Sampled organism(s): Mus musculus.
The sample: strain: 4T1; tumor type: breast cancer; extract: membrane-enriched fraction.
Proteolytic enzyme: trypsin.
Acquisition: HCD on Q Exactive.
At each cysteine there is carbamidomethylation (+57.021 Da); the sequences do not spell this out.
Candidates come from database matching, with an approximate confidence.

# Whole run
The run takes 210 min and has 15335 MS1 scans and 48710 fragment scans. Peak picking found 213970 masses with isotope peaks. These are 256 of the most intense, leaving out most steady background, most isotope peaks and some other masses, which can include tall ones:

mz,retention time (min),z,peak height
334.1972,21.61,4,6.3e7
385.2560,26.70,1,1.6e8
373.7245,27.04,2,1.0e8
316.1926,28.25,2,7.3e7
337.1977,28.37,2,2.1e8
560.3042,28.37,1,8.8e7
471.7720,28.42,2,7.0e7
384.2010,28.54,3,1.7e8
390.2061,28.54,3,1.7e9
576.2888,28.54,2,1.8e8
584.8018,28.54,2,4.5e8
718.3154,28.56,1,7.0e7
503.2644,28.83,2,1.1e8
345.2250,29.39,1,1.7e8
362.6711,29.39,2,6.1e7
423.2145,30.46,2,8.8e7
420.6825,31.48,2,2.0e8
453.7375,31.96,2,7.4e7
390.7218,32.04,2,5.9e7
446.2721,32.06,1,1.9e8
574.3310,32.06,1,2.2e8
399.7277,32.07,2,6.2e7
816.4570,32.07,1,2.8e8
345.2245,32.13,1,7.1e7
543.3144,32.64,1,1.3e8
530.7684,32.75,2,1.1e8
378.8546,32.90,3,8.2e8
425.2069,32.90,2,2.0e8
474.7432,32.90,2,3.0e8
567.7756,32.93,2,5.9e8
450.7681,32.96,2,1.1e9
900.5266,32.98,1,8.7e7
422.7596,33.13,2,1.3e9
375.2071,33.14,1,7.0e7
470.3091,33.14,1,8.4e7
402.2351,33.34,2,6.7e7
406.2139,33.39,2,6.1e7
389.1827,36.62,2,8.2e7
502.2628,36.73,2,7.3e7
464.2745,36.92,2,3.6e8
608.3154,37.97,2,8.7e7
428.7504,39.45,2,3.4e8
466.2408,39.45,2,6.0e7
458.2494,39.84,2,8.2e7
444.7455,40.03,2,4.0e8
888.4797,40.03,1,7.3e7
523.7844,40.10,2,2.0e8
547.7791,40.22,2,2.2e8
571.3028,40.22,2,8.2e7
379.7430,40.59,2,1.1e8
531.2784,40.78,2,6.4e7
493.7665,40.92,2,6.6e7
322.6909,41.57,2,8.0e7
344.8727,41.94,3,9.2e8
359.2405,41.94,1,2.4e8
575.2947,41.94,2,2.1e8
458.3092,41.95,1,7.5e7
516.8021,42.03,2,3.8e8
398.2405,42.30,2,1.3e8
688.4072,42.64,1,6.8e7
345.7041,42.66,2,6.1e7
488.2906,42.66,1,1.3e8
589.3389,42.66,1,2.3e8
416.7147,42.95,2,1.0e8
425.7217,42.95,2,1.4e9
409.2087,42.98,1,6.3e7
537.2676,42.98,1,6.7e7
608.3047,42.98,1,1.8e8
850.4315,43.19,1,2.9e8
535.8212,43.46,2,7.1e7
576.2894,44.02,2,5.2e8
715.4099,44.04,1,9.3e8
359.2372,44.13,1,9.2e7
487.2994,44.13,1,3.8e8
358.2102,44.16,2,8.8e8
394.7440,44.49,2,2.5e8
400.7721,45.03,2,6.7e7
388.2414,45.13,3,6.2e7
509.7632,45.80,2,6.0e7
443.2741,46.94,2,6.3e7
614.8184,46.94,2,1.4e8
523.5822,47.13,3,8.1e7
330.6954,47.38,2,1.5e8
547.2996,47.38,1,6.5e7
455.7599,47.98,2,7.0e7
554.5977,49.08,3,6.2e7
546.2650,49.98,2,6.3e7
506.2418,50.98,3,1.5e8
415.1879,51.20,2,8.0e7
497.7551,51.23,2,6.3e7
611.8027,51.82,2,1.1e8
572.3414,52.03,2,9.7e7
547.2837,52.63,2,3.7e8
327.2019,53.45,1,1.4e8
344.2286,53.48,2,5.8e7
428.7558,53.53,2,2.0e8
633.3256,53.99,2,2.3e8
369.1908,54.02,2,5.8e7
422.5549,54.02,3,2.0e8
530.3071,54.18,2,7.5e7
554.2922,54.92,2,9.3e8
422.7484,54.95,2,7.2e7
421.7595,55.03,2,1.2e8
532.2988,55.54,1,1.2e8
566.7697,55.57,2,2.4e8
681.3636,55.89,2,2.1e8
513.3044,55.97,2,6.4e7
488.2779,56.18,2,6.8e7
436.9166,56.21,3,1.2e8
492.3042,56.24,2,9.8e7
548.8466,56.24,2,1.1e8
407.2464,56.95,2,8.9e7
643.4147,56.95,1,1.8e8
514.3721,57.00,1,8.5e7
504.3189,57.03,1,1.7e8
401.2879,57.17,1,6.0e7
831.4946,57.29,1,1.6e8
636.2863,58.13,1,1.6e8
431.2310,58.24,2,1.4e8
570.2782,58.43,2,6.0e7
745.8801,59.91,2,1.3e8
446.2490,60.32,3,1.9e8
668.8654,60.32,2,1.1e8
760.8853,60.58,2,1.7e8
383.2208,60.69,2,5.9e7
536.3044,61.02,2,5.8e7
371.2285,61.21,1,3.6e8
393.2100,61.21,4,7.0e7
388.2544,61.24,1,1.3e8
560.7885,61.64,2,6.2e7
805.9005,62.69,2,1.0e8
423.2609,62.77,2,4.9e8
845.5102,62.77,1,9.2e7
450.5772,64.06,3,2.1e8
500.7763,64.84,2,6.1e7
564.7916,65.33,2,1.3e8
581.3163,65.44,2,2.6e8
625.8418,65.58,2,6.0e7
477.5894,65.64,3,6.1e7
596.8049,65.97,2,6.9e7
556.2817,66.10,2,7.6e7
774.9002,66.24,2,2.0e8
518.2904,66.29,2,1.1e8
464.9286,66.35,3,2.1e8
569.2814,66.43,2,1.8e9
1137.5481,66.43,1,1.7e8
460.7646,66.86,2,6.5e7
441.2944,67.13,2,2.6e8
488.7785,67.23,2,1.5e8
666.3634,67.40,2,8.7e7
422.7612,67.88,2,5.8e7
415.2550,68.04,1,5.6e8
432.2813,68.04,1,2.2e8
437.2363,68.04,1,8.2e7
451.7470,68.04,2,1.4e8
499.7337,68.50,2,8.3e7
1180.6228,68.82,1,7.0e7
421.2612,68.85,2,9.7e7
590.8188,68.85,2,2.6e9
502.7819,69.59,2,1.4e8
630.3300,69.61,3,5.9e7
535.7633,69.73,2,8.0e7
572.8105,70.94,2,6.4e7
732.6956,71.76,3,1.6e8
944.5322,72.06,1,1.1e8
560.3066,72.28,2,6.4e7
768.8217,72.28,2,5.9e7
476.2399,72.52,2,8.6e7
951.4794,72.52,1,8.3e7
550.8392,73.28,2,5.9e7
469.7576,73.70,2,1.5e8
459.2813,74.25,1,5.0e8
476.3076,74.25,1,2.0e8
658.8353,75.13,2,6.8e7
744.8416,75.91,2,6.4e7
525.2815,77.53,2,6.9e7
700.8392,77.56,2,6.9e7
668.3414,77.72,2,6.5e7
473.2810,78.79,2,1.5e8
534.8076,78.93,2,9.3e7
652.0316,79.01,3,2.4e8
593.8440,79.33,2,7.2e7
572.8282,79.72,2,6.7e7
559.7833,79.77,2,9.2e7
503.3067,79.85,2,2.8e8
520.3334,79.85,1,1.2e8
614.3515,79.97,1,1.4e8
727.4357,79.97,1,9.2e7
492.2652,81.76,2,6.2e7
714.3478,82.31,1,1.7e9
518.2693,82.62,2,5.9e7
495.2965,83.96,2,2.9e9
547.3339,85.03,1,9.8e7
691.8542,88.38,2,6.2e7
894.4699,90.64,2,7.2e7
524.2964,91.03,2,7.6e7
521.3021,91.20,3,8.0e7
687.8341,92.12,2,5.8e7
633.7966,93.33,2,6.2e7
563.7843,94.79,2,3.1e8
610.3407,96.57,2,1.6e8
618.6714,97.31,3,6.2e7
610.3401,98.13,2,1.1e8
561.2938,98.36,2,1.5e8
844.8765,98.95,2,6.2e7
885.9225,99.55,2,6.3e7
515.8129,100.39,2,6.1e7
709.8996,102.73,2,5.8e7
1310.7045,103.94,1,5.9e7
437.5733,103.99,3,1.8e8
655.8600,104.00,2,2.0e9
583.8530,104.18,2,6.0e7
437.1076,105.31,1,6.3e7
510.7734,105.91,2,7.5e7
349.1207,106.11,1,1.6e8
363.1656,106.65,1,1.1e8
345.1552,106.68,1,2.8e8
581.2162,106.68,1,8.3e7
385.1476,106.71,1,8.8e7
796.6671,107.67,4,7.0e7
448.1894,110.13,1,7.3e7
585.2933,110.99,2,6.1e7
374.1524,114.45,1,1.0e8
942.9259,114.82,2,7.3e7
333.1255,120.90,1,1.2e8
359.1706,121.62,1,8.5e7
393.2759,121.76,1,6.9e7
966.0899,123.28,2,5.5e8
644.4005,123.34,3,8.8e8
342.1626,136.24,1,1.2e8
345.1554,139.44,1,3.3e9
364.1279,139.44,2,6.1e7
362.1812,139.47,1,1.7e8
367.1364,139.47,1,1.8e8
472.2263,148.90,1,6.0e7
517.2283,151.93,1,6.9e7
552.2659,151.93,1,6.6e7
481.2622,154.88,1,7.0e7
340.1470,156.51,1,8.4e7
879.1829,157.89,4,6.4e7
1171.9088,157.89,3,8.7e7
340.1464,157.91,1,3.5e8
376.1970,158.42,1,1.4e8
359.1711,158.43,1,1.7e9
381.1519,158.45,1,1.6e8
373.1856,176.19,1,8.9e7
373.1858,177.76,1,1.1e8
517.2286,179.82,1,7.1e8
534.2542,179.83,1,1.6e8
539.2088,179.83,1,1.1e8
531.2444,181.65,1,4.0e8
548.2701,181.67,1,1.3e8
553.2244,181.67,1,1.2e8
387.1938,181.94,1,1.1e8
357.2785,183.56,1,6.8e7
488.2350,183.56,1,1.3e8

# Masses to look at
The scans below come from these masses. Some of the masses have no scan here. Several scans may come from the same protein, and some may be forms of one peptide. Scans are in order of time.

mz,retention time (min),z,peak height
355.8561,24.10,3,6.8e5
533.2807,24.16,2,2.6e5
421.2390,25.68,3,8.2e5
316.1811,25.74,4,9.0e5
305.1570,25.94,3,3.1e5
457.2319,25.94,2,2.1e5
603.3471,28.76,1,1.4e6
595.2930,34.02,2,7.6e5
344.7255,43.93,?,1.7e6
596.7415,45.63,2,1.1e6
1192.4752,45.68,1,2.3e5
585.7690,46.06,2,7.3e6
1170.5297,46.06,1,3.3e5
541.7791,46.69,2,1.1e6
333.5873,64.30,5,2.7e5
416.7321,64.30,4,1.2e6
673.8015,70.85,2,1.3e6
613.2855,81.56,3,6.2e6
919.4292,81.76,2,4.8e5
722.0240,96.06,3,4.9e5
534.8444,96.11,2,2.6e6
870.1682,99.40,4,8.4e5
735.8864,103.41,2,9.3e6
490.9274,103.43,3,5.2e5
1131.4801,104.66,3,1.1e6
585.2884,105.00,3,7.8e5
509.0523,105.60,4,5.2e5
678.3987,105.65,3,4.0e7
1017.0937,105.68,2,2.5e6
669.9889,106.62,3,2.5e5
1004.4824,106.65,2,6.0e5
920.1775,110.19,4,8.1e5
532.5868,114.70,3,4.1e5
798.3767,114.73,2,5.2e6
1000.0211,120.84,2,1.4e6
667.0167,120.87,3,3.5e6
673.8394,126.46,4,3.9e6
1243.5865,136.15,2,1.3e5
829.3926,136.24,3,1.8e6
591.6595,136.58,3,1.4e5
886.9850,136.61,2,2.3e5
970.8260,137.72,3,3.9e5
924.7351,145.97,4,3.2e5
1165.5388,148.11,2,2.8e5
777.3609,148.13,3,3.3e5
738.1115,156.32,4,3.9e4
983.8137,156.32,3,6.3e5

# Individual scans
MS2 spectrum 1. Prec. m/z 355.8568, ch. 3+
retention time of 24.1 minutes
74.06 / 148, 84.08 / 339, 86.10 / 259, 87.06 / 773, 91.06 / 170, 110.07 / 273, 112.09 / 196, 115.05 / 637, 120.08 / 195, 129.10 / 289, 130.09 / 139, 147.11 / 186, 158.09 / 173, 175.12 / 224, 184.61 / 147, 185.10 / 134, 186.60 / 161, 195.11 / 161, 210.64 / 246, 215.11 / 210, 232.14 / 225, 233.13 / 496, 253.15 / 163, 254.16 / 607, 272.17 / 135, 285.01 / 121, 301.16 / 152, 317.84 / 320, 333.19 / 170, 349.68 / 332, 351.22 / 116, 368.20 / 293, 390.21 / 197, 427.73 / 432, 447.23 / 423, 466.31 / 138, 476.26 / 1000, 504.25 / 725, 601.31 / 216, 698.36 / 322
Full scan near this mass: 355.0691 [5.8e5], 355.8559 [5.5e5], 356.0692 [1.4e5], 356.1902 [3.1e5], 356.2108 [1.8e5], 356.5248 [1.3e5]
Peak annotations: 175.12 = y1, 232.14 = y2, 333.19 = y3, 390.21 = y4, 447.23 = y5, 504.25 = y6, 601.31 = y7, 301.16 = y7^2+, 698.36 = y8, 349.68 = y8^2+, 427.73 = y9^2+, 476.26 = y10^2+, 317.84 = y10^3+, 115.05 = b2, 368.20 = b4, 184.61 = b4^2+, 233.13 = b5^2+, 158.09 = y1-17, 215.11 = y2-17, 186.60 = y4-18^2+, 87.06 = a2, 195.11 = int. PP, 254.16 = int. PR, 351.22 = int. PRP, 74.06 = T immonium, 112.09 = R-17 immonium
Candidate: GGPRPPGGGTGR - 99%
Source protein: RNA-binding protein 34 (Rbm34, Q8C5L7)

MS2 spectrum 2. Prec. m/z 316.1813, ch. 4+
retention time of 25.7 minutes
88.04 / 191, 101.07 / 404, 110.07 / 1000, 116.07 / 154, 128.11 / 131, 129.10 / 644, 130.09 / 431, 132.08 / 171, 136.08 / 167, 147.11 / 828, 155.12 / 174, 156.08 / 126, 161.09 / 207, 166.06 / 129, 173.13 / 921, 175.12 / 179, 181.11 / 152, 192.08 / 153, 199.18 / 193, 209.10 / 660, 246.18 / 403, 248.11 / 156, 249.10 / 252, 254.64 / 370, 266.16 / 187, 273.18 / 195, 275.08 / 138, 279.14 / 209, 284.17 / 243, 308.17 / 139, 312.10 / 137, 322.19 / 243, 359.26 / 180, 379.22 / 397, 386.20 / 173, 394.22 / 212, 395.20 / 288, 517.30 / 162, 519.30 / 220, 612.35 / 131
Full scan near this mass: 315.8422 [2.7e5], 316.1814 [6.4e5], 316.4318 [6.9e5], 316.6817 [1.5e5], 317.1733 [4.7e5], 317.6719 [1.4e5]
Peak annotations: 147.11 = y1, 284.17 = y2, 612.35 = y5, 129.10 = y1-18, 130.09 = y1-17, 266.16 = y2-18, 394.22 = y3-18, 395.20 = y3-17, 173.13 = a2, 308.17 = int. VAH, 322.19 = int. AHI, 101.07 = Q immonium, 110.07 = H immonium
Candidate: TVAHIQTVQHK - 90%
Source protein: Long-chain specific acyl-CoA dehydrogenase, mitochondrial (Acadl, P51174)

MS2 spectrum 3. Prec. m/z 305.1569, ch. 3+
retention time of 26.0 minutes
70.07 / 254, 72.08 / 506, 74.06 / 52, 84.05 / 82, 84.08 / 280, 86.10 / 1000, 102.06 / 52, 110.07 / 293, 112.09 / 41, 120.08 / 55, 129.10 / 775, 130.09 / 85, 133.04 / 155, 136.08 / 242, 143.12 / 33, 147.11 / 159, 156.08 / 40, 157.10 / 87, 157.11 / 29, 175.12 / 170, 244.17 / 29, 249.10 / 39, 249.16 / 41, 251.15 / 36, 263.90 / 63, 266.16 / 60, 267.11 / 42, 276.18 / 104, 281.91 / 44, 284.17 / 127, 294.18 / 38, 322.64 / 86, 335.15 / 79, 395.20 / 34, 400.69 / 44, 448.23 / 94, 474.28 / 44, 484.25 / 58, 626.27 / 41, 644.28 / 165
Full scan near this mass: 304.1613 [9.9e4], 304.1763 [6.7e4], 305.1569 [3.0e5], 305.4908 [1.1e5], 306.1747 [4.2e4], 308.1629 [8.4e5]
Peak annotations: 147.11 = y1, 74.06 = y1^2+, 284.17 = y2, 484.25 = y4, 644.28 = y5, 322.64 = y5^2+, 400.69 = y7^2+, 129.10 = y1-18, 130.09 = y1-17, 266.16 = y2-18, 395.20 = y3-18, 626.27 = y5-18, 143.12 = a2, 157.10 = int. GV, 72.08 = V immonium, 84.05 = E-18 immonium, 84.08 = K-17 immonium, 86.10 = L/I immonium, 102.06 = E immonium, 110.07 = H immonium, 133.04 = C(cam) immonium
Candidate: LGVCAEHK - 99%
Source protein: Integrin beta-1 (Itgb1, P09055)

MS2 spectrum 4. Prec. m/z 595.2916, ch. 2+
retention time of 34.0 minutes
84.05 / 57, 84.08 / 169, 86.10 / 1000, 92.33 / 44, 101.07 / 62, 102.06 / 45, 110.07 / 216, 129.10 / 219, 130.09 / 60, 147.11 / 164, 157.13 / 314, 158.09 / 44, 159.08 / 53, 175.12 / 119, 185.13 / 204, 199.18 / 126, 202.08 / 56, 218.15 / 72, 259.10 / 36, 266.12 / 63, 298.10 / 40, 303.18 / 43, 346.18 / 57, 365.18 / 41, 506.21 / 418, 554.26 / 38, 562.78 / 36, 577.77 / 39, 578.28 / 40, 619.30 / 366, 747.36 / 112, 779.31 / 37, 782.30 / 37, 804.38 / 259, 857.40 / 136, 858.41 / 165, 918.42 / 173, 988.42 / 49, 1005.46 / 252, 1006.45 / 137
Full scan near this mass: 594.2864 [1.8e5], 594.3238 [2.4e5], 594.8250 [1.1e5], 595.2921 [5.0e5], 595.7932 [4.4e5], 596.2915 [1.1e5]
Peak annotations: 175.12 = y1, 346.18 = y3, 506.21 = y4, 619.30 = y5, 747.36 = y6, 804.38 = y7, 918.42 = y8, 1005.46 = y9, 185.13 = b2, 158.09 = y1-17, 988.42 = y9-17, 554.26 = b6-17, 157.13 = a2, 159.08 = int. AS, 202.08 = int. SN, 259.10 = int. SNG, 84.05 = Q-17 immonium, 86.10 = L/I immonium, 101.07 = Q immonium
Candidate: LASNGQICNGR - 99%
Source protein: Integrin beta-1 (Itgb1, P09055)

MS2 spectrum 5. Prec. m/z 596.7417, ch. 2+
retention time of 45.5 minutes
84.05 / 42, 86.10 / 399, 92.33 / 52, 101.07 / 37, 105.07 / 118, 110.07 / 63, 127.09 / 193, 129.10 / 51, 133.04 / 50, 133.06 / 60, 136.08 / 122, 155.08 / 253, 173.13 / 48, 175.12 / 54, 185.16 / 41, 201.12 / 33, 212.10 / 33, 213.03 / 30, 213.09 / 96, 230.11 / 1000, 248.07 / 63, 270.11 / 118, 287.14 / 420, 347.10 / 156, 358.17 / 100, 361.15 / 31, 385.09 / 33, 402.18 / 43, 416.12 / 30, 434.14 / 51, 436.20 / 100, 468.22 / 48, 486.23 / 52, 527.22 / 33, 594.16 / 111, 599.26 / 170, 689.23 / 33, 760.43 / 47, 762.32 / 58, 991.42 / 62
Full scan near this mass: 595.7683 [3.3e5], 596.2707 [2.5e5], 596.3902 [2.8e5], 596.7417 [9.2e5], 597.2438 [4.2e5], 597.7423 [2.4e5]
Peak annotations: 133.06 = y1, 230.11 = y2, 287.14 = y3, 358.17 = y4, 486.23 = y5, 248.07 = b2, 594.16 = b5, 212.10 = y2-18, 213.09 = y2-17, 270.11 = y3-17, 416.12 = b4-18, 689.23 = b6-18, 127.09 = int. GP-28, 155.08 = int. GP, 347.10 = int. CGE, 402.18 = int. CIQ, 84.05 = E-18 immonium, 86.10 = L/I immonium, 101.07 = Q immonium, 133.04 = C(cam) immonium
Candidate: SCGECIQAGPN - 99%
Source protein: Integrin beta-1 (Itgb1, P09055)

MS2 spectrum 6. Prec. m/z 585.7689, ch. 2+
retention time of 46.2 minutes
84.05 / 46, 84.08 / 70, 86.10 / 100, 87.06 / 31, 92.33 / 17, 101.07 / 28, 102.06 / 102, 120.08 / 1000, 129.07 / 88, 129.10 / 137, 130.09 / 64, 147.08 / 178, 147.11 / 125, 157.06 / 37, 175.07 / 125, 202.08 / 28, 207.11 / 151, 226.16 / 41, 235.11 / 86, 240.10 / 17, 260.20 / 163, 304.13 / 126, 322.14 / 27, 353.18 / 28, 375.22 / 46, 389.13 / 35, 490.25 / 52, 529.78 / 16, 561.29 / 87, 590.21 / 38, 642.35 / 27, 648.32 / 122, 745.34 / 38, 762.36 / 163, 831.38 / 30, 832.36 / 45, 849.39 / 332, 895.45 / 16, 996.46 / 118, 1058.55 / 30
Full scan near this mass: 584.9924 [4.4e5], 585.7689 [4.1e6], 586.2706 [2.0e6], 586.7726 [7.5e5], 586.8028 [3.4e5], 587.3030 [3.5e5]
Peak annotations: 147.11 = y1, 260.20 = y2, 375.22 = y3, 490.25 = y4, 561.29 = y5, 648.32 = y6, 762.36 = y7, 849.39 = y8, 996.46 = y9, 175.07 = b2, 322.14 = b3, 129.10 = y1-18, 130.09 = y1-17, 745.34 = y7-17, 831.38 = y8-18, 832.36 = y8-17, 157.06 = b2-18, 304.13 = b3-18, 147.08 = a2, 202.08 = int. SN, 207.11 = int. SF-28, 235.11 = int. SF, 389.13 = int. SADD, 84.08 = K-17 immonium, 86.10 = L/I immonium, 87.06 = N immonium, 120.08 = F immonium
Candidate: SSFSNSADDIK - 99%
Source protein: Chromobox protein homolog 5 (Cbx5, Q61686)

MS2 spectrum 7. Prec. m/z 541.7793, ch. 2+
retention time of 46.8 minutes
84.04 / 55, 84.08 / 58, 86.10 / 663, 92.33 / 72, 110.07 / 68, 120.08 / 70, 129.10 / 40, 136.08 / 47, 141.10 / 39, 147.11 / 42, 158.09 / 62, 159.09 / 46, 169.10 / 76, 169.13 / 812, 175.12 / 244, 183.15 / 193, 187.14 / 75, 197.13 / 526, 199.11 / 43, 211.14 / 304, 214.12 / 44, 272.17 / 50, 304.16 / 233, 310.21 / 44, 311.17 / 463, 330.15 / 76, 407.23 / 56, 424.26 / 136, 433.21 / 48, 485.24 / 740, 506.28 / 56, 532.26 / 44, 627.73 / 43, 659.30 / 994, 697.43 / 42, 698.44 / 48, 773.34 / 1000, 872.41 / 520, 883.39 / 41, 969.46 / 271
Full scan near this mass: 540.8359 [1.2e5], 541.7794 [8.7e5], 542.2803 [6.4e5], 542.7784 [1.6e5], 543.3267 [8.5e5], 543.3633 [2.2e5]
Peak annotations: 175.12 = y1, 304.16 = y2, 433.21 = y3, 659.30 = y5, 330.15 = y5^2+, 773.34 = y6, 872.41 = y7, 969.46 = y8, 485.24 = y8^2+, 211.14 = b2, 310.21 = b3, 424.26 = b4, 158.09 = y1-17, 407.23 = b4-17, 183.15 = a2, 169.13 = int. PV-28, 197.13 = int. PV, 214.12 = int. VN, 311.17 = int. PVN, 84.04 = E-18 immonium, 86.10 = L/I immonium
Candidate: IPVNPEEER - 99%
Source protein: RNA-binding protein 34 (Rbm34, Q8C5L7)

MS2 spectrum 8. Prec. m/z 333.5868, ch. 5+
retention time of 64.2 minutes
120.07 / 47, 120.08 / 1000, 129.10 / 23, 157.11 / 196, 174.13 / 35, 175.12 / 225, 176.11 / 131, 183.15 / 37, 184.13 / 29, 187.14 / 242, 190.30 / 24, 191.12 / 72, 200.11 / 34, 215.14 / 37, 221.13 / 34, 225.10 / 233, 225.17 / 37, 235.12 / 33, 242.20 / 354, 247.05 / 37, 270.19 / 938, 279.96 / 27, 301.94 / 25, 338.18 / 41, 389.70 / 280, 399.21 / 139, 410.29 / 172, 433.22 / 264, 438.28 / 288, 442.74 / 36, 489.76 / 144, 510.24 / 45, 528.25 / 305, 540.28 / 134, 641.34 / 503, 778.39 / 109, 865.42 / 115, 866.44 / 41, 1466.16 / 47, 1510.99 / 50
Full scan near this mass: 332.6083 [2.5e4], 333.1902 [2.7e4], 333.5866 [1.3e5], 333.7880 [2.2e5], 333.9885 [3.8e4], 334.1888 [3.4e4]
Peak annotations: 175.12 = y1, 399.21 = y3, 200.11 = y3^2+, 528.25 = y4, 641.34 = y5, 778.39 = y6, 389.70 = y6^2+, 865.42 = y7, 433.22 = y7^2+, 489.76 = y8^2+, 540.28 = y9^2+, 270.19 = b2, 184.13 = b3^2+, 438.28 = b4, 157.11 = y1-18, 510.24 = y4-18, 242.20 = a2, 410.29 = a4, 187.14 = int. TL-28, 215.14 = int. TL, 225.10 = int. SH, 338.18 = int. LSH, 120.08 = F immonium
Candidate: RLPAFTLSHLESHR - 99%
Source protein: BOS complex subunit NCLN (Ncln, Q8VCM8)

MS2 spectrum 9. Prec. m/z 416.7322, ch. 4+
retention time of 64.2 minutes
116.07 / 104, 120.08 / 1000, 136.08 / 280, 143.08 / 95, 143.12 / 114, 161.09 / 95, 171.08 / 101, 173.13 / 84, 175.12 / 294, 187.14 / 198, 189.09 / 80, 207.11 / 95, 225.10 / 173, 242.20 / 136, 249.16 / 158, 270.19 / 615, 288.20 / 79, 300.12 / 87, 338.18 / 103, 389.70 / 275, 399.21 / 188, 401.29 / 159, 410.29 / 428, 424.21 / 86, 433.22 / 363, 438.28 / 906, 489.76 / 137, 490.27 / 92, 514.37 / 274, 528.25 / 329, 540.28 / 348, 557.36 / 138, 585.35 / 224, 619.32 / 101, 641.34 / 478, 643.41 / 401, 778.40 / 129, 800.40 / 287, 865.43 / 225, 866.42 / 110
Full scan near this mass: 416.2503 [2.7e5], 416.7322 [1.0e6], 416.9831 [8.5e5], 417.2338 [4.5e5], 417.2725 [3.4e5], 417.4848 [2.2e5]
Same neutral mass as scan 8, in a different charge state and at about the same time. Shared peaks include scan 8's y4, y5, y6, y6^2+, y7, y7^2+, y8^2+ and y9^2+.
Peak annotations: 175.12 = y1, 399.21 = y3, 528.25 = y4, 641.34 = y5, 778.40 = y6, 389.70 = y6^2+, 865.43 = y7, 433.22 = y7^2+, 489.76 = y8^2+, 540.28 = y9^2+, 270.19 = b2, 438.28 = b4, 585.35 = b5, 424.21 = y7-18^2+, 242.20 = a2, 410.29 = a4, 557.36 = a5, 225.10 = int. SH, 338.18 = int. LSH, 120.08 = F immonium
Candidate: RLPAFTLSHLESHR - 99%
Source protein: BOS complex subunit NCLN (Ncln, Q8VCM8)

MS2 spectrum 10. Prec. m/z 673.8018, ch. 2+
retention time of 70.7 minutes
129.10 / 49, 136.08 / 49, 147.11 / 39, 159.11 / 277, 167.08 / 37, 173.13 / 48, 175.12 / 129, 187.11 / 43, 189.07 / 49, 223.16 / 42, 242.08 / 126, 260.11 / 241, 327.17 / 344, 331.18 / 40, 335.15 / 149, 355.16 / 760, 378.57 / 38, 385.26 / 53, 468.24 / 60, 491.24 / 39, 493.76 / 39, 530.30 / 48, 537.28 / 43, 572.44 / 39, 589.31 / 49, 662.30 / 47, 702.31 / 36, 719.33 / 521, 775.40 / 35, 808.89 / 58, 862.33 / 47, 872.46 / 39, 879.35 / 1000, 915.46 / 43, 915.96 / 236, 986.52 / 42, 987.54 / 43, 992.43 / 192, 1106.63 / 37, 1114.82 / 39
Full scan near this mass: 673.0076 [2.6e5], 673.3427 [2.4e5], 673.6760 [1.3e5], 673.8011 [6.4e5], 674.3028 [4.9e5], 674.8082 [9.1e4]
Peak annotations: 175.12 = y1, 335.15 = y2, 491.24 = y4, 662.30 = y6, 719.33 = y7, 879.35 = y8, 992.43 = y9, 242.08 = b3, 355.16 = b4, 468.24 = b5, 702.31 = y7-17, 862.33 = y8-17, 327.17 = a4, 260.11 = int. VC
Candidate: SN[-17.0265]GLICGGNGVCR - 70%; alternatively none of these - 30%
Source protein: Integrin beta-1 (Itgb1, P09055), if the peptide is right

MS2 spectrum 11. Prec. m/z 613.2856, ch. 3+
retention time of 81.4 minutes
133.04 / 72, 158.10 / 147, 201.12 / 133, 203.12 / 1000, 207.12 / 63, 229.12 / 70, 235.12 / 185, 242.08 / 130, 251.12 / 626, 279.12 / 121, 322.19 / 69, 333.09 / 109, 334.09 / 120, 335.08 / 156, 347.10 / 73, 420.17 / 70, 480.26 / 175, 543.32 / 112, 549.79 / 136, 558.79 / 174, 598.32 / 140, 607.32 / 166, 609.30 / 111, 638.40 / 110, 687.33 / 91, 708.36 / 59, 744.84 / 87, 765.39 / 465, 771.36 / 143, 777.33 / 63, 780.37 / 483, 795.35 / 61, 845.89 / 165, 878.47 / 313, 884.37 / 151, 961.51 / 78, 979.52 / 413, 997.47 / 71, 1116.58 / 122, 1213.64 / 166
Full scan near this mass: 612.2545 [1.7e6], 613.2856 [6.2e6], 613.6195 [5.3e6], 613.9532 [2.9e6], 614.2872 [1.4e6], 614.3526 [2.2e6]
Peak annotations: 480.26 = y4, 609.30 = y5, 708.36 = y6, 765.39 = y7, 878.47 = y8, 979.52 = y9, 1116.58 = y10, 558.79 = y10^2+, 1213.64 = y11, 607.32 = y11^2+, 687.33 = y12^2+, 744.84 = y13^2+, 780.37 = y14^2+, 845.89 = y15^2+, 279.12 = b2, 961.51 = y9-18, 549.79 = y10-18^2+, 598.32 = y11-18^2+, 771.36 = y14-18^2+, 251.12 = a2, 201.12 = int. VE-28, 207.12 = int. PH-28, 229.12 = int. VE, 235.12 = int. PH, 347.10 = int. ADC, 133.04 = C(cam) immonium
Candidate: FMADCPHTIGVEFGTR - 99%
Source protein: Ras-related protein Rab-14 (Rab14, Q91V41)

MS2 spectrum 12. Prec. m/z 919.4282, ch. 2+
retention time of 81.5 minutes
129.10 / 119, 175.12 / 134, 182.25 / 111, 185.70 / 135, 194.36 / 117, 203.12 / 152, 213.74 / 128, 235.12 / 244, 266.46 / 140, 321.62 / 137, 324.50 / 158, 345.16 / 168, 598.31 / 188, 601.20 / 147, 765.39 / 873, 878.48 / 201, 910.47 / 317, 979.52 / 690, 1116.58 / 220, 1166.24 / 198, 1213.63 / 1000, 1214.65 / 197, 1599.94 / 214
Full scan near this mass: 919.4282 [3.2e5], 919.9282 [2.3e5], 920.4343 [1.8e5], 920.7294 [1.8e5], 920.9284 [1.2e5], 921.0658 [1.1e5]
The same neutral mass as scan 11, at another charge and at about the same time. The peaks in common include scan 11's y7, y8, y9, y10 and y11.
Peak annotations: 175.12 = y1, 765.39 = y7, 878.48 = y8, 979.52 = y9, 1116.58 = y10, 1213.63 = y11, 598.31 = y11-18^2+, 235.12 = int. PH
Candidate: FMADCPHTIGVEFGTR - 90%
Source protein: Ras-related protein Rab-14 (Rab14, Q91V41)

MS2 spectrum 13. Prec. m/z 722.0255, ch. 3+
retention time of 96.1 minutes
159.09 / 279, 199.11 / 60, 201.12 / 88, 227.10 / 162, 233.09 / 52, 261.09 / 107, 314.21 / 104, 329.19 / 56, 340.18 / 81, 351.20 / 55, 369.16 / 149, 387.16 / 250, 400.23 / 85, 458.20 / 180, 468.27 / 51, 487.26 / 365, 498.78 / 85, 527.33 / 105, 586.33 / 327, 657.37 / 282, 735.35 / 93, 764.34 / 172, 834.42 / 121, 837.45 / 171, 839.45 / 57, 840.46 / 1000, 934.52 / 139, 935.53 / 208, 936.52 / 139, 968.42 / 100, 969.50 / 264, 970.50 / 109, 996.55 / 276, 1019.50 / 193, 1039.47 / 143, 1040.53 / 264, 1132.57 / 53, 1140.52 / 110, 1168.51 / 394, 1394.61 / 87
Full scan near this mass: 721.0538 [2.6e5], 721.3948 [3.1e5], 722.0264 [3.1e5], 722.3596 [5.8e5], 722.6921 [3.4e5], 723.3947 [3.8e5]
Peak annotations: 329.19 = y3, 400.23 = y4, 487.26 = y5, 586.33 = y6, 657.37 = y7, 996.55 = y10, 498.78 = y10^2+, 764.34 = b6, 968.42 = b8, 1039.47 = b9, 1168.51 = b10, 1394.61 = b12, 1140.52 = a10, 340.18 = int. PEL
Candidate: RAFMEEFGAEPELAVSAPGR - 99%
Source protein: Galactokinase (Galk1, Q9R0N0)

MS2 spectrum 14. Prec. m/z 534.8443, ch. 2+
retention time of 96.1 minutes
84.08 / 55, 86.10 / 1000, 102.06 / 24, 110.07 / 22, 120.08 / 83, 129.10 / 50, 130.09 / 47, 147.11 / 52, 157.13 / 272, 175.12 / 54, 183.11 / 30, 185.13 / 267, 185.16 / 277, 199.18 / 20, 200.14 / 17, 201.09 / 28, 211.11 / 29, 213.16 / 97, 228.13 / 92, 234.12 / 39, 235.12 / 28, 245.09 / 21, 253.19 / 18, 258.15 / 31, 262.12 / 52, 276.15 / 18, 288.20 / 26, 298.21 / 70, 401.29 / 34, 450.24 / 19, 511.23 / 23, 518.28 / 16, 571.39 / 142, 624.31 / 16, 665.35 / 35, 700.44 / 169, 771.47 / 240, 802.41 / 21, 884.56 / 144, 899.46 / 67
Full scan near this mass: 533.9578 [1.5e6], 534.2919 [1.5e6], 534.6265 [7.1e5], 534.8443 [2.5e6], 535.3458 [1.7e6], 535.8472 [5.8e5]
Peak annotations: 175.12 = y1, 288.20 = y2, 401.29 = y3, 571.39 = y5, 700.44 = y6, 771.47 = y7, 884.56 = y8, 185.13 = b2, 298.21 = b3, 157.13 = a2, 201.09 = int. AE, 86.10 = L/I immonium, 102.06 = E immonium
Candidate: ALLAEGIILR - 99%
Source protein: Small ribosomal subunit protein mS23 (Mrps23, Q8VE22)
Apparently also in the isolation window: IVLNFNPHFEIEK, charge 3, m/z 533.96; its peaks: 147.11 = y1, 213.16 = b2, 276.15 = y2, 518.28 = y4, 665.35 = y5, 802.41 = y6, 899.46 = y7

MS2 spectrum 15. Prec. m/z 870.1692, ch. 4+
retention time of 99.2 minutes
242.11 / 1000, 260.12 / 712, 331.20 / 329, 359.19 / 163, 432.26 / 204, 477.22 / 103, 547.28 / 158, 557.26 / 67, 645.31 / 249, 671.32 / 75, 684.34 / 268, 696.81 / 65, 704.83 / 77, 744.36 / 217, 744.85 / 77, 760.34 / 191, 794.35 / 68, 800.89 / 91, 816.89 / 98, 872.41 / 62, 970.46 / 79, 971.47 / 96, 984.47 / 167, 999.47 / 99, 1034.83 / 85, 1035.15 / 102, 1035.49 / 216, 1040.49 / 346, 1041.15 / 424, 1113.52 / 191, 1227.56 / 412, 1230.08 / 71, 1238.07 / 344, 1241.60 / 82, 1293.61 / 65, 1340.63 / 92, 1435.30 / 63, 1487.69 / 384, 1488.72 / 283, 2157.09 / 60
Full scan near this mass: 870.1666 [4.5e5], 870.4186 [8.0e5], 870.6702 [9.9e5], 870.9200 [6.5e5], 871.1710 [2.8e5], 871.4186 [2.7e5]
Peak annotations: 432.26 = y4, 547.28 = y5, 684.34 = y6, 999.47 = y8, 1113.52 = y9, 557.26 = y9^2+, 1227.56 = y10, 1340.63 = y11, 1487.69 = y12, 744.36 = y12^2+, 800.89 = y13^2+, 1238.07 = y20^2+, 984.47 = y24^3+, 1040.49 = y26^3+, 260.12 = b3, 359.19 = b4, 1293.61 = y21-17^2+, 242.11 = b3-18, 331.20 = a4, 477.22 = int. PNHQ, 645.31 = int. PAPNHQ
Candidate: TSAVPAPNHQPEVFCNQIFINNEWHDAVSR - 90%
Source protein: Aldehyde dehydrogenase, mitochondrial (Aldh2, P47738)

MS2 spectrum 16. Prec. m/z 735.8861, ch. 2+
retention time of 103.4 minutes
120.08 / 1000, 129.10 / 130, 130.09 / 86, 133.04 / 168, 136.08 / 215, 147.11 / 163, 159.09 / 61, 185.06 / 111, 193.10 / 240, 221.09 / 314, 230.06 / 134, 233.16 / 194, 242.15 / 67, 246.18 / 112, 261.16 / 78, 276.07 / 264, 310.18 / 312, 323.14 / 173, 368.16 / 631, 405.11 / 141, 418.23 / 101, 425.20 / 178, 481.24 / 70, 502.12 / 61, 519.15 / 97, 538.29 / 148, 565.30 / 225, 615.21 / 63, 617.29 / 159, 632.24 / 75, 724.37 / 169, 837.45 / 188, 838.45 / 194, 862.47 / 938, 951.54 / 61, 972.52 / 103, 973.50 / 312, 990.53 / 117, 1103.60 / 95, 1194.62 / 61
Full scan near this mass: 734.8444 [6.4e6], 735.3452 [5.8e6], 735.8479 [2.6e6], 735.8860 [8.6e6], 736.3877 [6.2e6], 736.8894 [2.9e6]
Peak annotations: 147.11 = y1, 246.18 = y2, 418.23 = y4, 565.30 = y5, 862.47 = y8, 990.53 = y9, 1103.60 = y10, 221.09 = b2, 368.16 = b3, 481.24 = b4, 129.10 = y1-18, 130.09 = y1-17, 972.52 = y9-18, 973.50 = y9-17, 193.10 = a2, 233.16 = int. FI-28, 242.15 = int. IQ, 261.16 = int. FI, 617.29 = int. PTVFGD, 120.08 = F immonium, 136.08 = Y immonium
Candidate: GYFIQPTVFGDVK - 99%
Source protein: Aldehyde dehydrogenase, mitochondrial (Aldh2, P47738)

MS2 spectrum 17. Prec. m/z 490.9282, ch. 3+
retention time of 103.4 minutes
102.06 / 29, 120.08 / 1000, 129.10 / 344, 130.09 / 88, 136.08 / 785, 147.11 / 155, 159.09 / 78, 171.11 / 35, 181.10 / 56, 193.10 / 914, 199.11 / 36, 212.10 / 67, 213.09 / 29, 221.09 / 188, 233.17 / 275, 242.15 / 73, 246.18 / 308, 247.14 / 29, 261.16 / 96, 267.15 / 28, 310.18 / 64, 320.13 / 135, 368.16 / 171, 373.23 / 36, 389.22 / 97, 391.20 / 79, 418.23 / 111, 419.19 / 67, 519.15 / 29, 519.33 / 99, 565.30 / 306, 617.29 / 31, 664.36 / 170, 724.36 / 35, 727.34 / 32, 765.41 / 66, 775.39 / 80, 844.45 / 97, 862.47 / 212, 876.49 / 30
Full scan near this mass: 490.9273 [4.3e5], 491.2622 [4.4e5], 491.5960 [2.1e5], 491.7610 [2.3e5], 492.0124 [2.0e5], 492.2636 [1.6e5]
The same neutral mass as scan 16, in a different charge state and at about the same time. Recurring here: that scan's b2, b3, y1, y2, y4, y5 and y8.
Peak annotations: 147.11 = y1, 246.18 = y2, 418.23 = y4, 565.30 = y5, 664.36 = y6, 765.41 = y7, 862.47 = y8, 221.09 = b2, 368.16 = b3, 129.10 = y1-18, 130.09 = y1-17, 844.45 = y8-18, 193.10 = a2, 171.11 = int. PT-28, 181.10 = int. PT-18, 199.11 = int. PT, 233.17 = int. FI-28, 242.15 = int. IQ, 247.14 = int. VF, 261.16 = int. FI, 320.13 = int. FGD, 389.22 = int. FIQ, 419.19 = int. VFGD, 617.29 = int. PTVFGD, 120.08 = F immonium, 136.08 = Y immonium
Candidate: GYFIQPTVFGDVK - 99%
Source protein: Aldehyde dehydrogenase, mitochondrial (Aldh2, P47738)

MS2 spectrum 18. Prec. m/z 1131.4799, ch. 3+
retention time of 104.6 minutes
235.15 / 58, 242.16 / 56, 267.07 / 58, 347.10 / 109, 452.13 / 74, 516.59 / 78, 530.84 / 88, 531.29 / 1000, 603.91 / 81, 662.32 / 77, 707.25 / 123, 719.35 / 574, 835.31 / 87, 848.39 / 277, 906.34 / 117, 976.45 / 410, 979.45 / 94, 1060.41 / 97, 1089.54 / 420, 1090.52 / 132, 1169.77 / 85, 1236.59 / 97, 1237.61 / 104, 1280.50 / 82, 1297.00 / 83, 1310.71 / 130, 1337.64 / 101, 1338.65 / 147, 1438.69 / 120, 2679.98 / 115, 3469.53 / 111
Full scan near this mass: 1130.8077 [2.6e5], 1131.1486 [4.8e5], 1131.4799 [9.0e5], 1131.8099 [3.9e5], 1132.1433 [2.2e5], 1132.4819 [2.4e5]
Peak annotations: 531.29 = y5, 662.32 = y6, 719.35 = y7, 848.39 = y8, 976.45 = y9, 1089.54 = y10, 1236.59 = y11, 1337.64 = y12, 1438.69 = y13, 707.25 = b6, 835.31 = b7, 906.34 = b8, 1060.41 = b10, 1338.65 = y12 isotope
Candidate: SCGECIQAGPNCGWCTNTTFLQEGMPTSAR picked at isotope +2 - 85%; alternatively none of these - 15%
Source protein: Integrin beta-1 (Itgb1, P09055)

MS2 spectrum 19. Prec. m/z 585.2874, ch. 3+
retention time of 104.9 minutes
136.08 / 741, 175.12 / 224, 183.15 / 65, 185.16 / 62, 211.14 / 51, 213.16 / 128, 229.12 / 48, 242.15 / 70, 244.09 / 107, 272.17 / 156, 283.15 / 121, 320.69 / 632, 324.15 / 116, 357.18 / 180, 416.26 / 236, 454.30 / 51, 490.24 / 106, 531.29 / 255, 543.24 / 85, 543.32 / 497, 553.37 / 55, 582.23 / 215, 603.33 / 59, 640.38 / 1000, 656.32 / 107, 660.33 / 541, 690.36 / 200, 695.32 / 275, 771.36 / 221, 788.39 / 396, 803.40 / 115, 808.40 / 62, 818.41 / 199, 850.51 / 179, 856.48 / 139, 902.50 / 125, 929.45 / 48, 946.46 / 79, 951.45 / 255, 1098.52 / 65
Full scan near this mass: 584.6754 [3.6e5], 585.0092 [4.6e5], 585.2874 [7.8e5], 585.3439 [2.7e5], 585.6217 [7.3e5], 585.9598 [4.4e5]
Peak annotations: 175.12 = y1, 416.26 = y3, 531.29 = y4, 660.33 = y5, 788.39 = y6, 951.45 = y7, 1098.52 = y8, 543.24 = b5, 656.32 = b6, 771.36 = y6-17, 229.12 = int. DI, 242.15 = int. IQ, 244.09 = int. QD, 357.18 = int. DIQ, 136.08 = Y immonium
Candidate: ADIQDIFYQEDQIR - 99%
Source protein: Small ribosomal subunit protein mS23 (Mrps23, Q8VE22)
Apparently also in the isolation window: VLIQVGYEPLPPTIGR, charge 3, m/z 584.67; its peaks: 213.16 = b2, 454.30 = b4, 543.32 = y5, 553.37 = b5, 640.38 = y6, 850.51 = y8, 902.50 = b8

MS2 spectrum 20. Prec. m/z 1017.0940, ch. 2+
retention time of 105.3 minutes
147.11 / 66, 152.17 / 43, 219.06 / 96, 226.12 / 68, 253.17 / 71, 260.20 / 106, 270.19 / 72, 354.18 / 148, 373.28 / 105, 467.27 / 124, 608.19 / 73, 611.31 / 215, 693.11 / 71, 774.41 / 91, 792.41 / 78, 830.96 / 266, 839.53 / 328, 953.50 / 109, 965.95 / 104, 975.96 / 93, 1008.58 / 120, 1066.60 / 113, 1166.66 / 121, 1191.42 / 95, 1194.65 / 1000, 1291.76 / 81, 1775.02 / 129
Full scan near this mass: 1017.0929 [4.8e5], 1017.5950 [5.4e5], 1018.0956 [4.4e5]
Peak annotations: 147.11 = y1, 260.20 = y2, 373.28 = y3, 839.53 = y7, 270.19 = b2, 611.31 = b5, 953.50 = b8, 1066.60 = b9, 1194.65 = b10, 774.41 = b13^2+, 830.96 = b14^2+, 1291.76 = y11-18, 253.17 = b2-17, 1008.58 = precursor-17^2+, 226.12 = int. QP, 354.18 = int. QPQ, 467.27 = int. QIQP
Candidate: LRPEDITQIQPQQLLLK - 99%
Source protein: Integrin beta-1 (Itgb1, P09055)

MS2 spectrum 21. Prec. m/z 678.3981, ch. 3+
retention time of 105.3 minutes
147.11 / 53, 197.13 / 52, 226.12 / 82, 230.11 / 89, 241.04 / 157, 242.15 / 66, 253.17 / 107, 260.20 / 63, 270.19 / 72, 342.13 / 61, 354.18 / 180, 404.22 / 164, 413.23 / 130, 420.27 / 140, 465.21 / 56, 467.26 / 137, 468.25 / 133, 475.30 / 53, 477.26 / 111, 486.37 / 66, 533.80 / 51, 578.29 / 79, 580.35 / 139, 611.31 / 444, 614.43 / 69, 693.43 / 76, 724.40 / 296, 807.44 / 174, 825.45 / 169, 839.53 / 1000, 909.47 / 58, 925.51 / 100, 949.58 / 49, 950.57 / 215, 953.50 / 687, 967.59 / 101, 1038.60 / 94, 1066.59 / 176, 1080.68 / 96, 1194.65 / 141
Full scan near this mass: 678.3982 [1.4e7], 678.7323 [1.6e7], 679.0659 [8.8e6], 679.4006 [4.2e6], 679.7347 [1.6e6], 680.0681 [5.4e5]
Same neutral mass as scan 20, in a different charge state and at about the same time. Recurring here: scan 20's b2, b5, b8, b9, b10, y1, y2 and y7.
Peak annotations: 147.11 = y1, 260.20 = y2, 486.37 = y4, 614.43 = y5, 839.53 = y7, 420.27 = y7^2+, 967.59 = y8, 1080.68 = y9, 270.19 = b2, 611.31 = b5, 724.40 = b6, 825.45 = b7, 413.23 = b7^2+, 953.50 = b8, 477.26 = b8^2+, 1066.59 = b9, 533.80 = b9^2+, 1194.65 = b10, 950.57 = y8-17, 253.17 = b2-17, 807.44 = b7-18, 404.22 = b7-18^2+, 468.25 = b8-18^2+, 925.51 = a8, 1038.60 = a9, 226.12 = int. QP, 230.11 = int. TQ, 242.15 = int. QI, 342.13 = int. PED, 354.18 = int. QPQ, 467.26 = int. QIQP, 580.35 = int. PQQLL, 693.43 = int. PQQLLL
Candidate: LRPEDITQIQPQQLLLK - 99%
Source protein: Integrin beta-1 (Itgb1, P09055)

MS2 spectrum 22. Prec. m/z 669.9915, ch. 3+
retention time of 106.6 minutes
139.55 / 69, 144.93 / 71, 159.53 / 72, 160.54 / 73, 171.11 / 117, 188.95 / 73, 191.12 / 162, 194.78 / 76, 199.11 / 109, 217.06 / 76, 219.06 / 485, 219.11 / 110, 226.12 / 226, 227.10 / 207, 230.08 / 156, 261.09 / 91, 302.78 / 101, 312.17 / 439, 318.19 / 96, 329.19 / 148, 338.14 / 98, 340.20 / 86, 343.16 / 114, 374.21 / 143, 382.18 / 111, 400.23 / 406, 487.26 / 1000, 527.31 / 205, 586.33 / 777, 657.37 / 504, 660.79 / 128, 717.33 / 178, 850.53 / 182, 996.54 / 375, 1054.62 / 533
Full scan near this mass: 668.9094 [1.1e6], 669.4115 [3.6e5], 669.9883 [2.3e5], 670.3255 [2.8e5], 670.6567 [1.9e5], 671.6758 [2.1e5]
Compared with scan 13, the neutral mass is about 156.10 Da lighter. The peaks in common include that scan's y3, y4, y5, y6, y7 and y10.
Peak annotations: 329.19 = y3, 400.23 = y4, 487.26 = y5, 586.33 = y6, 657.37 = y7, 996.54 = y10, 219.11 = b2, 312.17 = y3-17, 191.12 = a2, 171.11 = int. AV, 199.11 = int. EP-28, 226.12 = int. APG, 227.10 = int. EP
Candidate: AFMEEFGAEPELAVSAPGR - 90%
Source protein: Galactokinase (Galk1, Q9R0N0)

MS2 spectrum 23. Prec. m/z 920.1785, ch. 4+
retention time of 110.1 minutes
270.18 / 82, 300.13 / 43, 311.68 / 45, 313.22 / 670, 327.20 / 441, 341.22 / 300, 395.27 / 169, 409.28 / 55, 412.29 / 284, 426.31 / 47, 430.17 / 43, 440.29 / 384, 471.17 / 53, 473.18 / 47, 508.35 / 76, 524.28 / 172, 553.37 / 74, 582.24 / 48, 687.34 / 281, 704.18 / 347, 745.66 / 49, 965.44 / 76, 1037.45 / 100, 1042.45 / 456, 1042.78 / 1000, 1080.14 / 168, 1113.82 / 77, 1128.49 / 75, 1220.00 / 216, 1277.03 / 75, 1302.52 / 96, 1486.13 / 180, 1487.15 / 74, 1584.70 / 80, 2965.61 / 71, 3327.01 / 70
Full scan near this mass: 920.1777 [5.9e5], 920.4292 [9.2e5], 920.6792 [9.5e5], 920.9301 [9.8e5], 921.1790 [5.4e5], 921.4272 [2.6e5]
Peak annotations: 524.28 = y5, 687.34 = y6, 965.44 = y8, 1128.49 = y9, 1584.70 = y13, 1042.45 = y26^3+, 1080.14 = y27^3+, 341.22 = b4, 440.29 = b5, 553.37 = b6, 1487.15 = b26-18^2+, 313.22 = a4, 412.29 = a5, 270.18 = int. GIV, 327.20 = int. GGIV, 1042.78 = y26^3+ isotope
Candidate: LGGIVLPNDGQCHLENNVYTMSHYYDYPSIAH - 90%
Source protein: Integrin beta-1 (Itgb1, P09055)

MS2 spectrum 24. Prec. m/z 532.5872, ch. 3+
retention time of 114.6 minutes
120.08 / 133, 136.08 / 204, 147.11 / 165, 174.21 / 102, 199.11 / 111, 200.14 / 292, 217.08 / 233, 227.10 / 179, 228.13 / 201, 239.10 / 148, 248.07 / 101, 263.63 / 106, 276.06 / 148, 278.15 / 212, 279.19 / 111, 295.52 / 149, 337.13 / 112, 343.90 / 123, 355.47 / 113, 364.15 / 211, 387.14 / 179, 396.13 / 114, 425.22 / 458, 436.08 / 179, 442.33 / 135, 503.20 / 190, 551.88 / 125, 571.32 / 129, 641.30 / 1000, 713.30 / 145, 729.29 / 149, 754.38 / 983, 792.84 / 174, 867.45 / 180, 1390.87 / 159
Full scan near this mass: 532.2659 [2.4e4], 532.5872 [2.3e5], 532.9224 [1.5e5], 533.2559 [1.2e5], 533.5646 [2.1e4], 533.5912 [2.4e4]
Peak annotations: 147.11 = y1, 278.15 = y2, 425.22 = y3, 641.30 = y5, 754.38 = y6, 228.13 = b2, 503.20 = b4, 729.29 = b6, 200.14 = a2, 199.11 = int. PE-28, 217.08 = int. SE, 227.10 = int. PE, 248.07 = int. DC-28, 276.06 = int. DC, 364.15 = int. SEF, 387.14 = int. CPE, 120.08 = F immonium
Candidate: NLDCPELISEFMK - 99%
Source protein: Chromobox protein homolog 5 (Cbx5, Q61686)

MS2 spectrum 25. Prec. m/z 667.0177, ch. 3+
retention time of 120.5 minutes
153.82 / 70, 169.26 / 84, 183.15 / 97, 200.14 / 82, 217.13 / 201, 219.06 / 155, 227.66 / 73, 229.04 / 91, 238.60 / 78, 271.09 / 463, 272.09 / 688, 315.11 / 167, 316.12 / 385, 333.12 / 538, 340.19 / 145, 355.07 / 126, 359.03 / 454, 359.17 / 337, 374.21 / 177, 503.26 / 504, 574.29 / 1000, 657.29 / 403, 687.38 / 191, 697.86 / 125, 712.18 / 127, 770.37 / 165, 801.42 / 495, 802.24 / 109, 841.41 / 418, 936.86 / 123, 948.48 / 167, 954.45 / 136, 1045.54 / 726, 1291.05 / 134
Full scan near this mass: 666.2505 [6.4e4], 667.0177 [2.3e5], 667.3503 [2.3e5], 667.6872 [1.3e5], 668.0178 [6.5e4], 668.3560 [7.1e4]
Peak annotations: 374.21 = y3, 503.26 = y4, 574.29 = y5, 687.38 = y6, 801.42 = y7, 948.48 = y8, 1045.54 = y9, 841.41 = b8, 340.19 = int. PLE, 359.17 = int. PFN, 657.29 = int. PLEEGM
Candidate: IAPLEEGMLPFNLAEAQR - 90%
Source protein: Electrogenic aspartate/glutamate antiporter SLC25A13, mitochondrial (Slc25a13, Q9QXX4)

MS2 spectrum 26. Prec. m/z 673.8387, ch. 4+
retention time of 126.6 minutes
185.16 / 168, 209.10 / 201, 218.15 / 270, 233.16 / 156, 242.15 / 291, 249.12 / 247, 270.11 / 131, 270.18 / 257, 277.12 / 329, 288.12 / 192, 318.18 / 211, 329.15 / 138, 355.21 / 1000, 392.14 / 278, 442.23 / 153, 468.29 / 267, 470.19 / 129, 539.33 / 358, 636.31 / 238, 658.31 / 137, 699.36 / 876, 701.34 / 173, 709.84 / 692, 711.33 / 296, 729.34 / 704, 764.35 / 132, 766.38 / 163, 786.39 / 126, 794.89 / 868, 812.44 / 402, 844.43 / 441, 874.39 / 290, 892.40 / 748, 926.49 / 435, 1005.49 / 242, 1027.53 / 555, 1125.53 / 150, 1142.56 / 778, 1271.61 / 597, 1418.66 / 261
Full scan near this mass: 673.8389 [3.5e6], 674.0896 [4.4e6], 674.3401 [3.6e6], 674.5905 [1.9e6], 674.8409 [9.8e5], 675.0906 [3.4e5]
Peak annotations: none
Candidate: not identified

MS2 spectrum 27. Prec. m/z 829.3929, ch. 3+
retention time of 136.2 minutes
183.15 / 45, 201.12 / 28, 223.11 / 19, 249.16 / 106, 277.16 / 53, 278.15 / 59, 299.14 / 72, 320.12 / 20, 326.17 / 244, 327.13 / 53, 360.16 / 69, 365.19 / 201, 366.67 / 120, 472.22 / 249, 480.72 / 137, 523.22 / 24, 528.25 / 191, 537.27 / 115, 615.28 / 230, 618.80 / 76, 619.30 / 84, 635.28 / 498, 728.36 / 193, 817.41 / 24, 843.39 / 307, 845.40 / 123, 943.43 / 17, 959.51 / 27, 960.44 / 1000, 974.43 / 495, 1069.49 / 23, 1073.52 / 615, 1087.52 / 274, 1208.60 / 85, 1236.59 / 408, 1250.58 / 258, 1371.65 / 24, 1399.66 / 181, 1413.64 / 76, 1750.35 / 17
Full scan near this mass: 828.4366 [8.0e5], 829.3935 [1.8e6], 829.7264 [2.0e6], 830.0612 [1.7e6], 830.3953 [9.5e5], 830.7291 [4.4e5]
Peak annotations: 278.15 = y2, 365.19 = y3, 528.25 = y4, 615.28 = y5, 728.36 = y6, 843.39 = y7, 974.43 = y8, 1087.52 = y9, 1250.58 = y10, 1413.64 = y11, 472.22 = b4, 635.28 = b5, 366.67 = b6^2+, 960.44 = b8, 480.72 = b8^2+, 1073.52 = b9, 537.27 = b9^2+, 1236.59 = b10, 618.80 = b10^2+, 1399.66 = b11, 299.14 = y5-18^2+, 1208.60 = a10, 1371.65 = a11, 201.12 = int. LS, 249.16 = int. LY-28, 277.16 = int. LY, 326.17 = int. PID, 327.13 = int. YY, 360.16 = int. LMD, 523.22 = int. YLMD, 619.30 = b10^2+ isotope
Candidate: RAEDYPIDLYYLMDLSYSMK - 99%
Source protein: Integrin beta-1 (Itgb1, P09055)

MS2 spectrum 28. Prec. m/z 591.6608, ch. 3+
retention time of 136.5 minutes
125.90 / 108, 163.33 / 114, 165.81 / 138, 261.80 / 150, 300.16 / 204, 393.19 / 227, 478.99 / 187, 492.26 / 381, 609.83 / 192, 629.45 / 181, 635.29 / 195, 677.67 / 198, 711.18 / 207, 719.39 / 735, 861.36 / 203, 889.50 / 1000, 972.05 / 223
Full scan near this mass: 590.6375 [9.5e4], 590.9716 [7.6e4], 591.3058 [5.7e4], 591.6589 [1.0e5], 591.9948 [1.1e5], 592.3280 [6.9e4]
Peak annotations: 393.19 = y3, 492.26 = y4, 719.39 = y6, 889.50 = y8, 300.16 = int. ADL
Candidate: ASVDVADLIGLNLVMSR - 90%
Source protein: BOS complex subunit TMEM147 (Tmem147, Q9CQG6)

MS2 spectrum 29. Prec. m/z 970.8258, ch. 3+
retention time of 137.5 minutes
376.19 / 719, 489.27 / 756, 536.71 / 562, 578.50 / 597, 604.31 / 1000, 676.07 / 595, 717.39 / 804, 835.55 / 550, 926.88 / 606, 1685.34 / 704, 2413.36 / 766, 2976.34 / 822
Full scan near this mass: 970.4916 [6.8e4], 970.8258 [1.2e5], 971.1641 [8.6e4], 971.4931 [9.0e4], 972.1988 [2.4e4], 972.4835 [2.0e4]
Peak annotations: 376.19 = y4, 489.27 = y5, 717.39 = y7
Candidate: NVNLQIPEHSDFPRFPEATDLIGGSR picked at isotope +1 - 55%; alternatively none of these - 45%
Source protein: Sperm microtubule inner protein 10 (Spmip10, F6VMD1), if the peptide is right

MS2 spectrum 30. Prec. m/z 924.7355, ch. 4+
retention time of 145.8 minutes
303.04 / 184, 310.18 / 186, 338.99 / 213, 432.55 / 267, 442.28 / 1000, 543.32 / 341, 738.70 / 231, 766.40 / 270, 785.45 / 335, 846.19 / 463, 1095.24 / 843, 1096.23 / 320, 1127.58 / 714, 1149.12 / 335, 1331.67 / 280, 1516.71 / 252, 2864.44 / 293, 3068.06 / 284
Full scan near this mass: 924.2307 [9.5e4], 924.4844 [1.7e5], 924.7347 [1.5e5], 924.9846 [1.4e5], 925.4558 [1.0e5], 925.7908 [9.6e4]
Peak annotations: none
Candidate: no reliable match

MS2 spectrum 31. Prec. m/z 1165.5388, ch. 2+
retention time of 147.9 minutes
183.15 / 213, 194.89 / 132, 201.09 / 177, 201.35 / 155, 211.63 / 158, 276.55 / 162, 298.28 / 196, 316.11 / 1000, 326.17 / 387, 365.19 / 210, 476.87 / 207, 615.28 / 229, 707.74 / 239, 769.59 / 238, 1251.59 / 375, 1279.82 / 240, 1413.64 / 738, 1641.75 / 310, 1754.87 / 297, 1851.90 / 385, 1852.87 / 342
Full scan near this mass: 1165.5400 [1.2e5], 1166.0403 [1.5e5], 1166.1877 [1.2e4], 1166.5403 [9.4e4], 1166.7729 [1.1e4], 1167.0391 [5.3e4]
Compared with scan 27, this peptide measures about 156.09 Da lighter. The peaks in common include scan 27's y3, y5 and y11. Moved by the same mass: scan 27's b4 to 316.11 (b3 here).
Peak annotations: 365.19 = y3, 615.28 = y5, 1413.64 = y11, 1641.75 = y13, 1754.87 = y14, 1851.90 = y15, 201.09 = b2, 316.11 = b3, 326.17 = int. PID
Candidate: AEDYPIDLYYLMDLSYSMK - 90%
Source protein: Integrin beta-1 (Itgb1, P09055)

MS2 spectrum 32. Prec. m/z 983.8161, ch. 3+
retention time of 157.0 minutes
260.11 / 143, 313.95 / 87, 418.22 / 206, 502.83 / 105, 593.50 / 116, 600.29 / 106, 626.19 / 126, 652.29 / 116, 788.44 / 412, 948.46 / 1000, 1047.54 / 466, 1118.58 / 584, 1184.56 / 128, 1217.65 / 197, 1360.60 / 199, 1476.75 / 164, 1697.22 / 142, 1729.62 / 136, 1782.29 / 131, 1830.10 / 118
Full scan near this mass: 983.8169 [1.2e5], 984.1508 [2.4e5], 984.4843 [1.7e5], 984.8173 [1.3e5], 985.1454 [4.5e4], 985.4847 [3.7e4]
Peak annotations: 418.22 = y3, 788.44 = y7, 948.46 = y8, 1047.54 = y9, 1118.58 = y10, 1217.65 = y11, 1476.75 = y13, 600.29 = b6, 1360.60 = b14, 260.11 = int. MQ
Candidate: ISGNLDSPEGGFDAIMQVAVCGSLIGWR - 90%
Source protein: Integrin beta-1 (Itgb1, P09055)

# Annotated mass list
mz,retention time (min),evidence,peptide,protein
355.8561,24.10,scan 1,GGPRPPGGGTGR,Rbm34
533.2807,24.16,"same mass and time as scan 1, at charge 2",GGPRPPGGGTGR,Rbm34
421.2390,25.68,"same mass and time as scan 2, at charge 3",TVAHIQTVQHK,Acadl
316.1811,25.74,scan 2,TVAHIQTVQHK,Acadl
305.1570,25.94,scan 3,LGVCAEHK,Itgb1
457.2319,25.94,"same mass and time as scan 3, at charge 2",LGVCAEHK,Itgb1
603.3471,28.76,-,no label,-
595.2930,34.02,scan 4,LASNGQICNGR,Itgb1
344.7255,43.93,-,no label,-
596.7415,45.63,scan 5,SCGECIQAGPN,Itgb1
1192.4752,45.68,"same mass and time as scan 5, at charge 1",SCGECIQAGPN,Itgb1
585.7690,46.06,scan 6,SSFSNSADDIK,Cbx5
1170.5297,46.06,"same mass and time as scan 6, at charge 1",SSFSNSADDIK,Cbx5
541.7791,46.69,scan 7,IPVNPEEER,Rbm34
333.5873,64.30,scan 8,RLPAFTLSHLESHR,Ncln
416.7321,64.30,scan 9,RLPAFTLSHLESHR,Ncln
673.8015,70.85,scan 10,SN[-17.0265]GLICGGNGVCR (uncertain),"Itgb1, if the peptide is right"
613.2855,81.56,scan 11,FMADCPHTIGVEFGTR,Rab14
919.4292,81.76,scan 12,FMADCPHTIGVEFGTR,Rab14
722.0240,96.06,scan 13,RAFMEEFGAEPELAVSAPGR,Galk1
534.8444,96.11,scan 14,ALLAEGIILR,Mrps23
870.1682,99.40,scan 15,TSAVPAPNHQPEVFCNQIFINNEWHDAVSR,Aldh2
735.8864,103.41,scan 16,GYFIQPTVFGDVK,Aldh2
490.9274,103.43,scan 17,GYFIQPTVFGDVK,Aldh2
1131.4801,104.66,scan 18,SCGECIQAGPNCGWCTNTTFLQEGMPTSAR picked at isotope +2,Itgb1
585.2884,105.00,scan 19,ADIQDIFYQEDQIR,Mrps23
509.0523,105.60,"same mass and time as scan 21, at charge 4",LRPEDITQIQPQQLLLK,Itgb1
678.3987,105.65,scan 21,LRPEDITQIQPQQLLLK,Itgb1
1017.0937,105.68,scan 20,LRPEDITQIQPQQLLLK,Itgb1
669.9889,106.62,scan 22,AFMEEFGAEPELAVSAPGR,Galk1
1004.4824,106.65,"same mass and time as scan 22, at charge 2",AFMEEFGAEPELAVSAPGR,Galk1
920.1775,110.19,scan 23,LGGIVLPNDGQCHLENNVYTMSHYYDYPSIAH,Itgb1
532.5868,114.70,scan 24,NLDCPELISEFMK,Cbx5
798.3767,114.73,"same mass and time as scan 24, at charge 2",NLDCPELISEFMK,Cbx5
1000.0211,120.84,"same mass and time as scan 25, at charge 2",IAPLEEGMLPFNLAEAQR,Slc25a13
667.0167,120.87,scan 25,IAPLEEGMLPFNLAEAQR,Slc25a13
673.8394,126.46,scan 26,no label,-
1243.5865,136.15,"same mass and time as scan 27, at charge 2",RAEDYPIDLYYLMDLSYSMK,Itgb1
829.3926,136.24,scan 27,RAEDYPIDLYYLMDLSYSMK,Itgb1
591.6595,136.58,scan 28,ASVDVADLIGLNLVMSR,Tmem147
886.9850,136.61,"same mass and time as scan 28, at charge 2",ASVDVADLIGLNLVMSR,Tmem147
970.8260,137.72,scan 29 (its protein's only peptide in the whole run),NVNLQIPEHSDFPRFPEATDLIGGSR picked at isotope +1 (uncertain),"Spmip10, if the peptide is right (rests on one peptide)"
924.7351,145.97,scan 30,no label,-
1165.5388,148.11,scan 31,AEDYPIDLYYLMDLSYSMK,Itgb1
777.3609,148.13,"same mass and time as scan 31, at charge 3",AEDYPIDLYYLMDLSYSMK,Itgb1
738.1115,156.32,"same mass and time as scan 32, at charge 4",ISGNLDSPEGGFDAIMQVAVCGSLIGWR,Itgb1
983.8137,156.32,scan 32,ISGNLDSPEGGFDAIMQVAVCGSLIGWR,Itgb1

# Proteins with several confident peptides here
- Scans 1 and 7: 2 peptides of RNA-binding protein 34 (Rbm34, Q8C5L7). These scans cover residues 42-53 and 176-184 of its 442 residues.
- Scans 3, 4, 5, 18, 20, 21, 23, 27, 31 and 32: 9 peptides of Integrin beta-1 (Itgb1, P09055). These scans cover residues 34-63, 106-122, 137-156, 241-268, 290-321, 600-610 and 637-644 of its 798 residues. Scan 10 may belong here too.
- Scans 6 and 24: 2 peptides of Chromobox protein homolog 5 (Cbx5, Q61686). These scans cover residues 56-68 and 92-102 of its 191 residues.
- Scans 13 and 22: 2 peptides of Galactokinase (Galk1, Q9R0N0). These scans cover residues 18-37 of its 392 residues.
- Scans 14 and 19: 2 peptides of Small ribosomal subunit protein mS23 (Mrps23, Q8VE22). These scans cover residues 58-71 and 124-133 of its 177 residues.
- Scans 15, 16 and 17: 2 peptides of Aldehyde dehydrogenase, mitochondrial (Aldh2, P47738). These scans cover residues 24-53 and 397-409 of its 519 residues.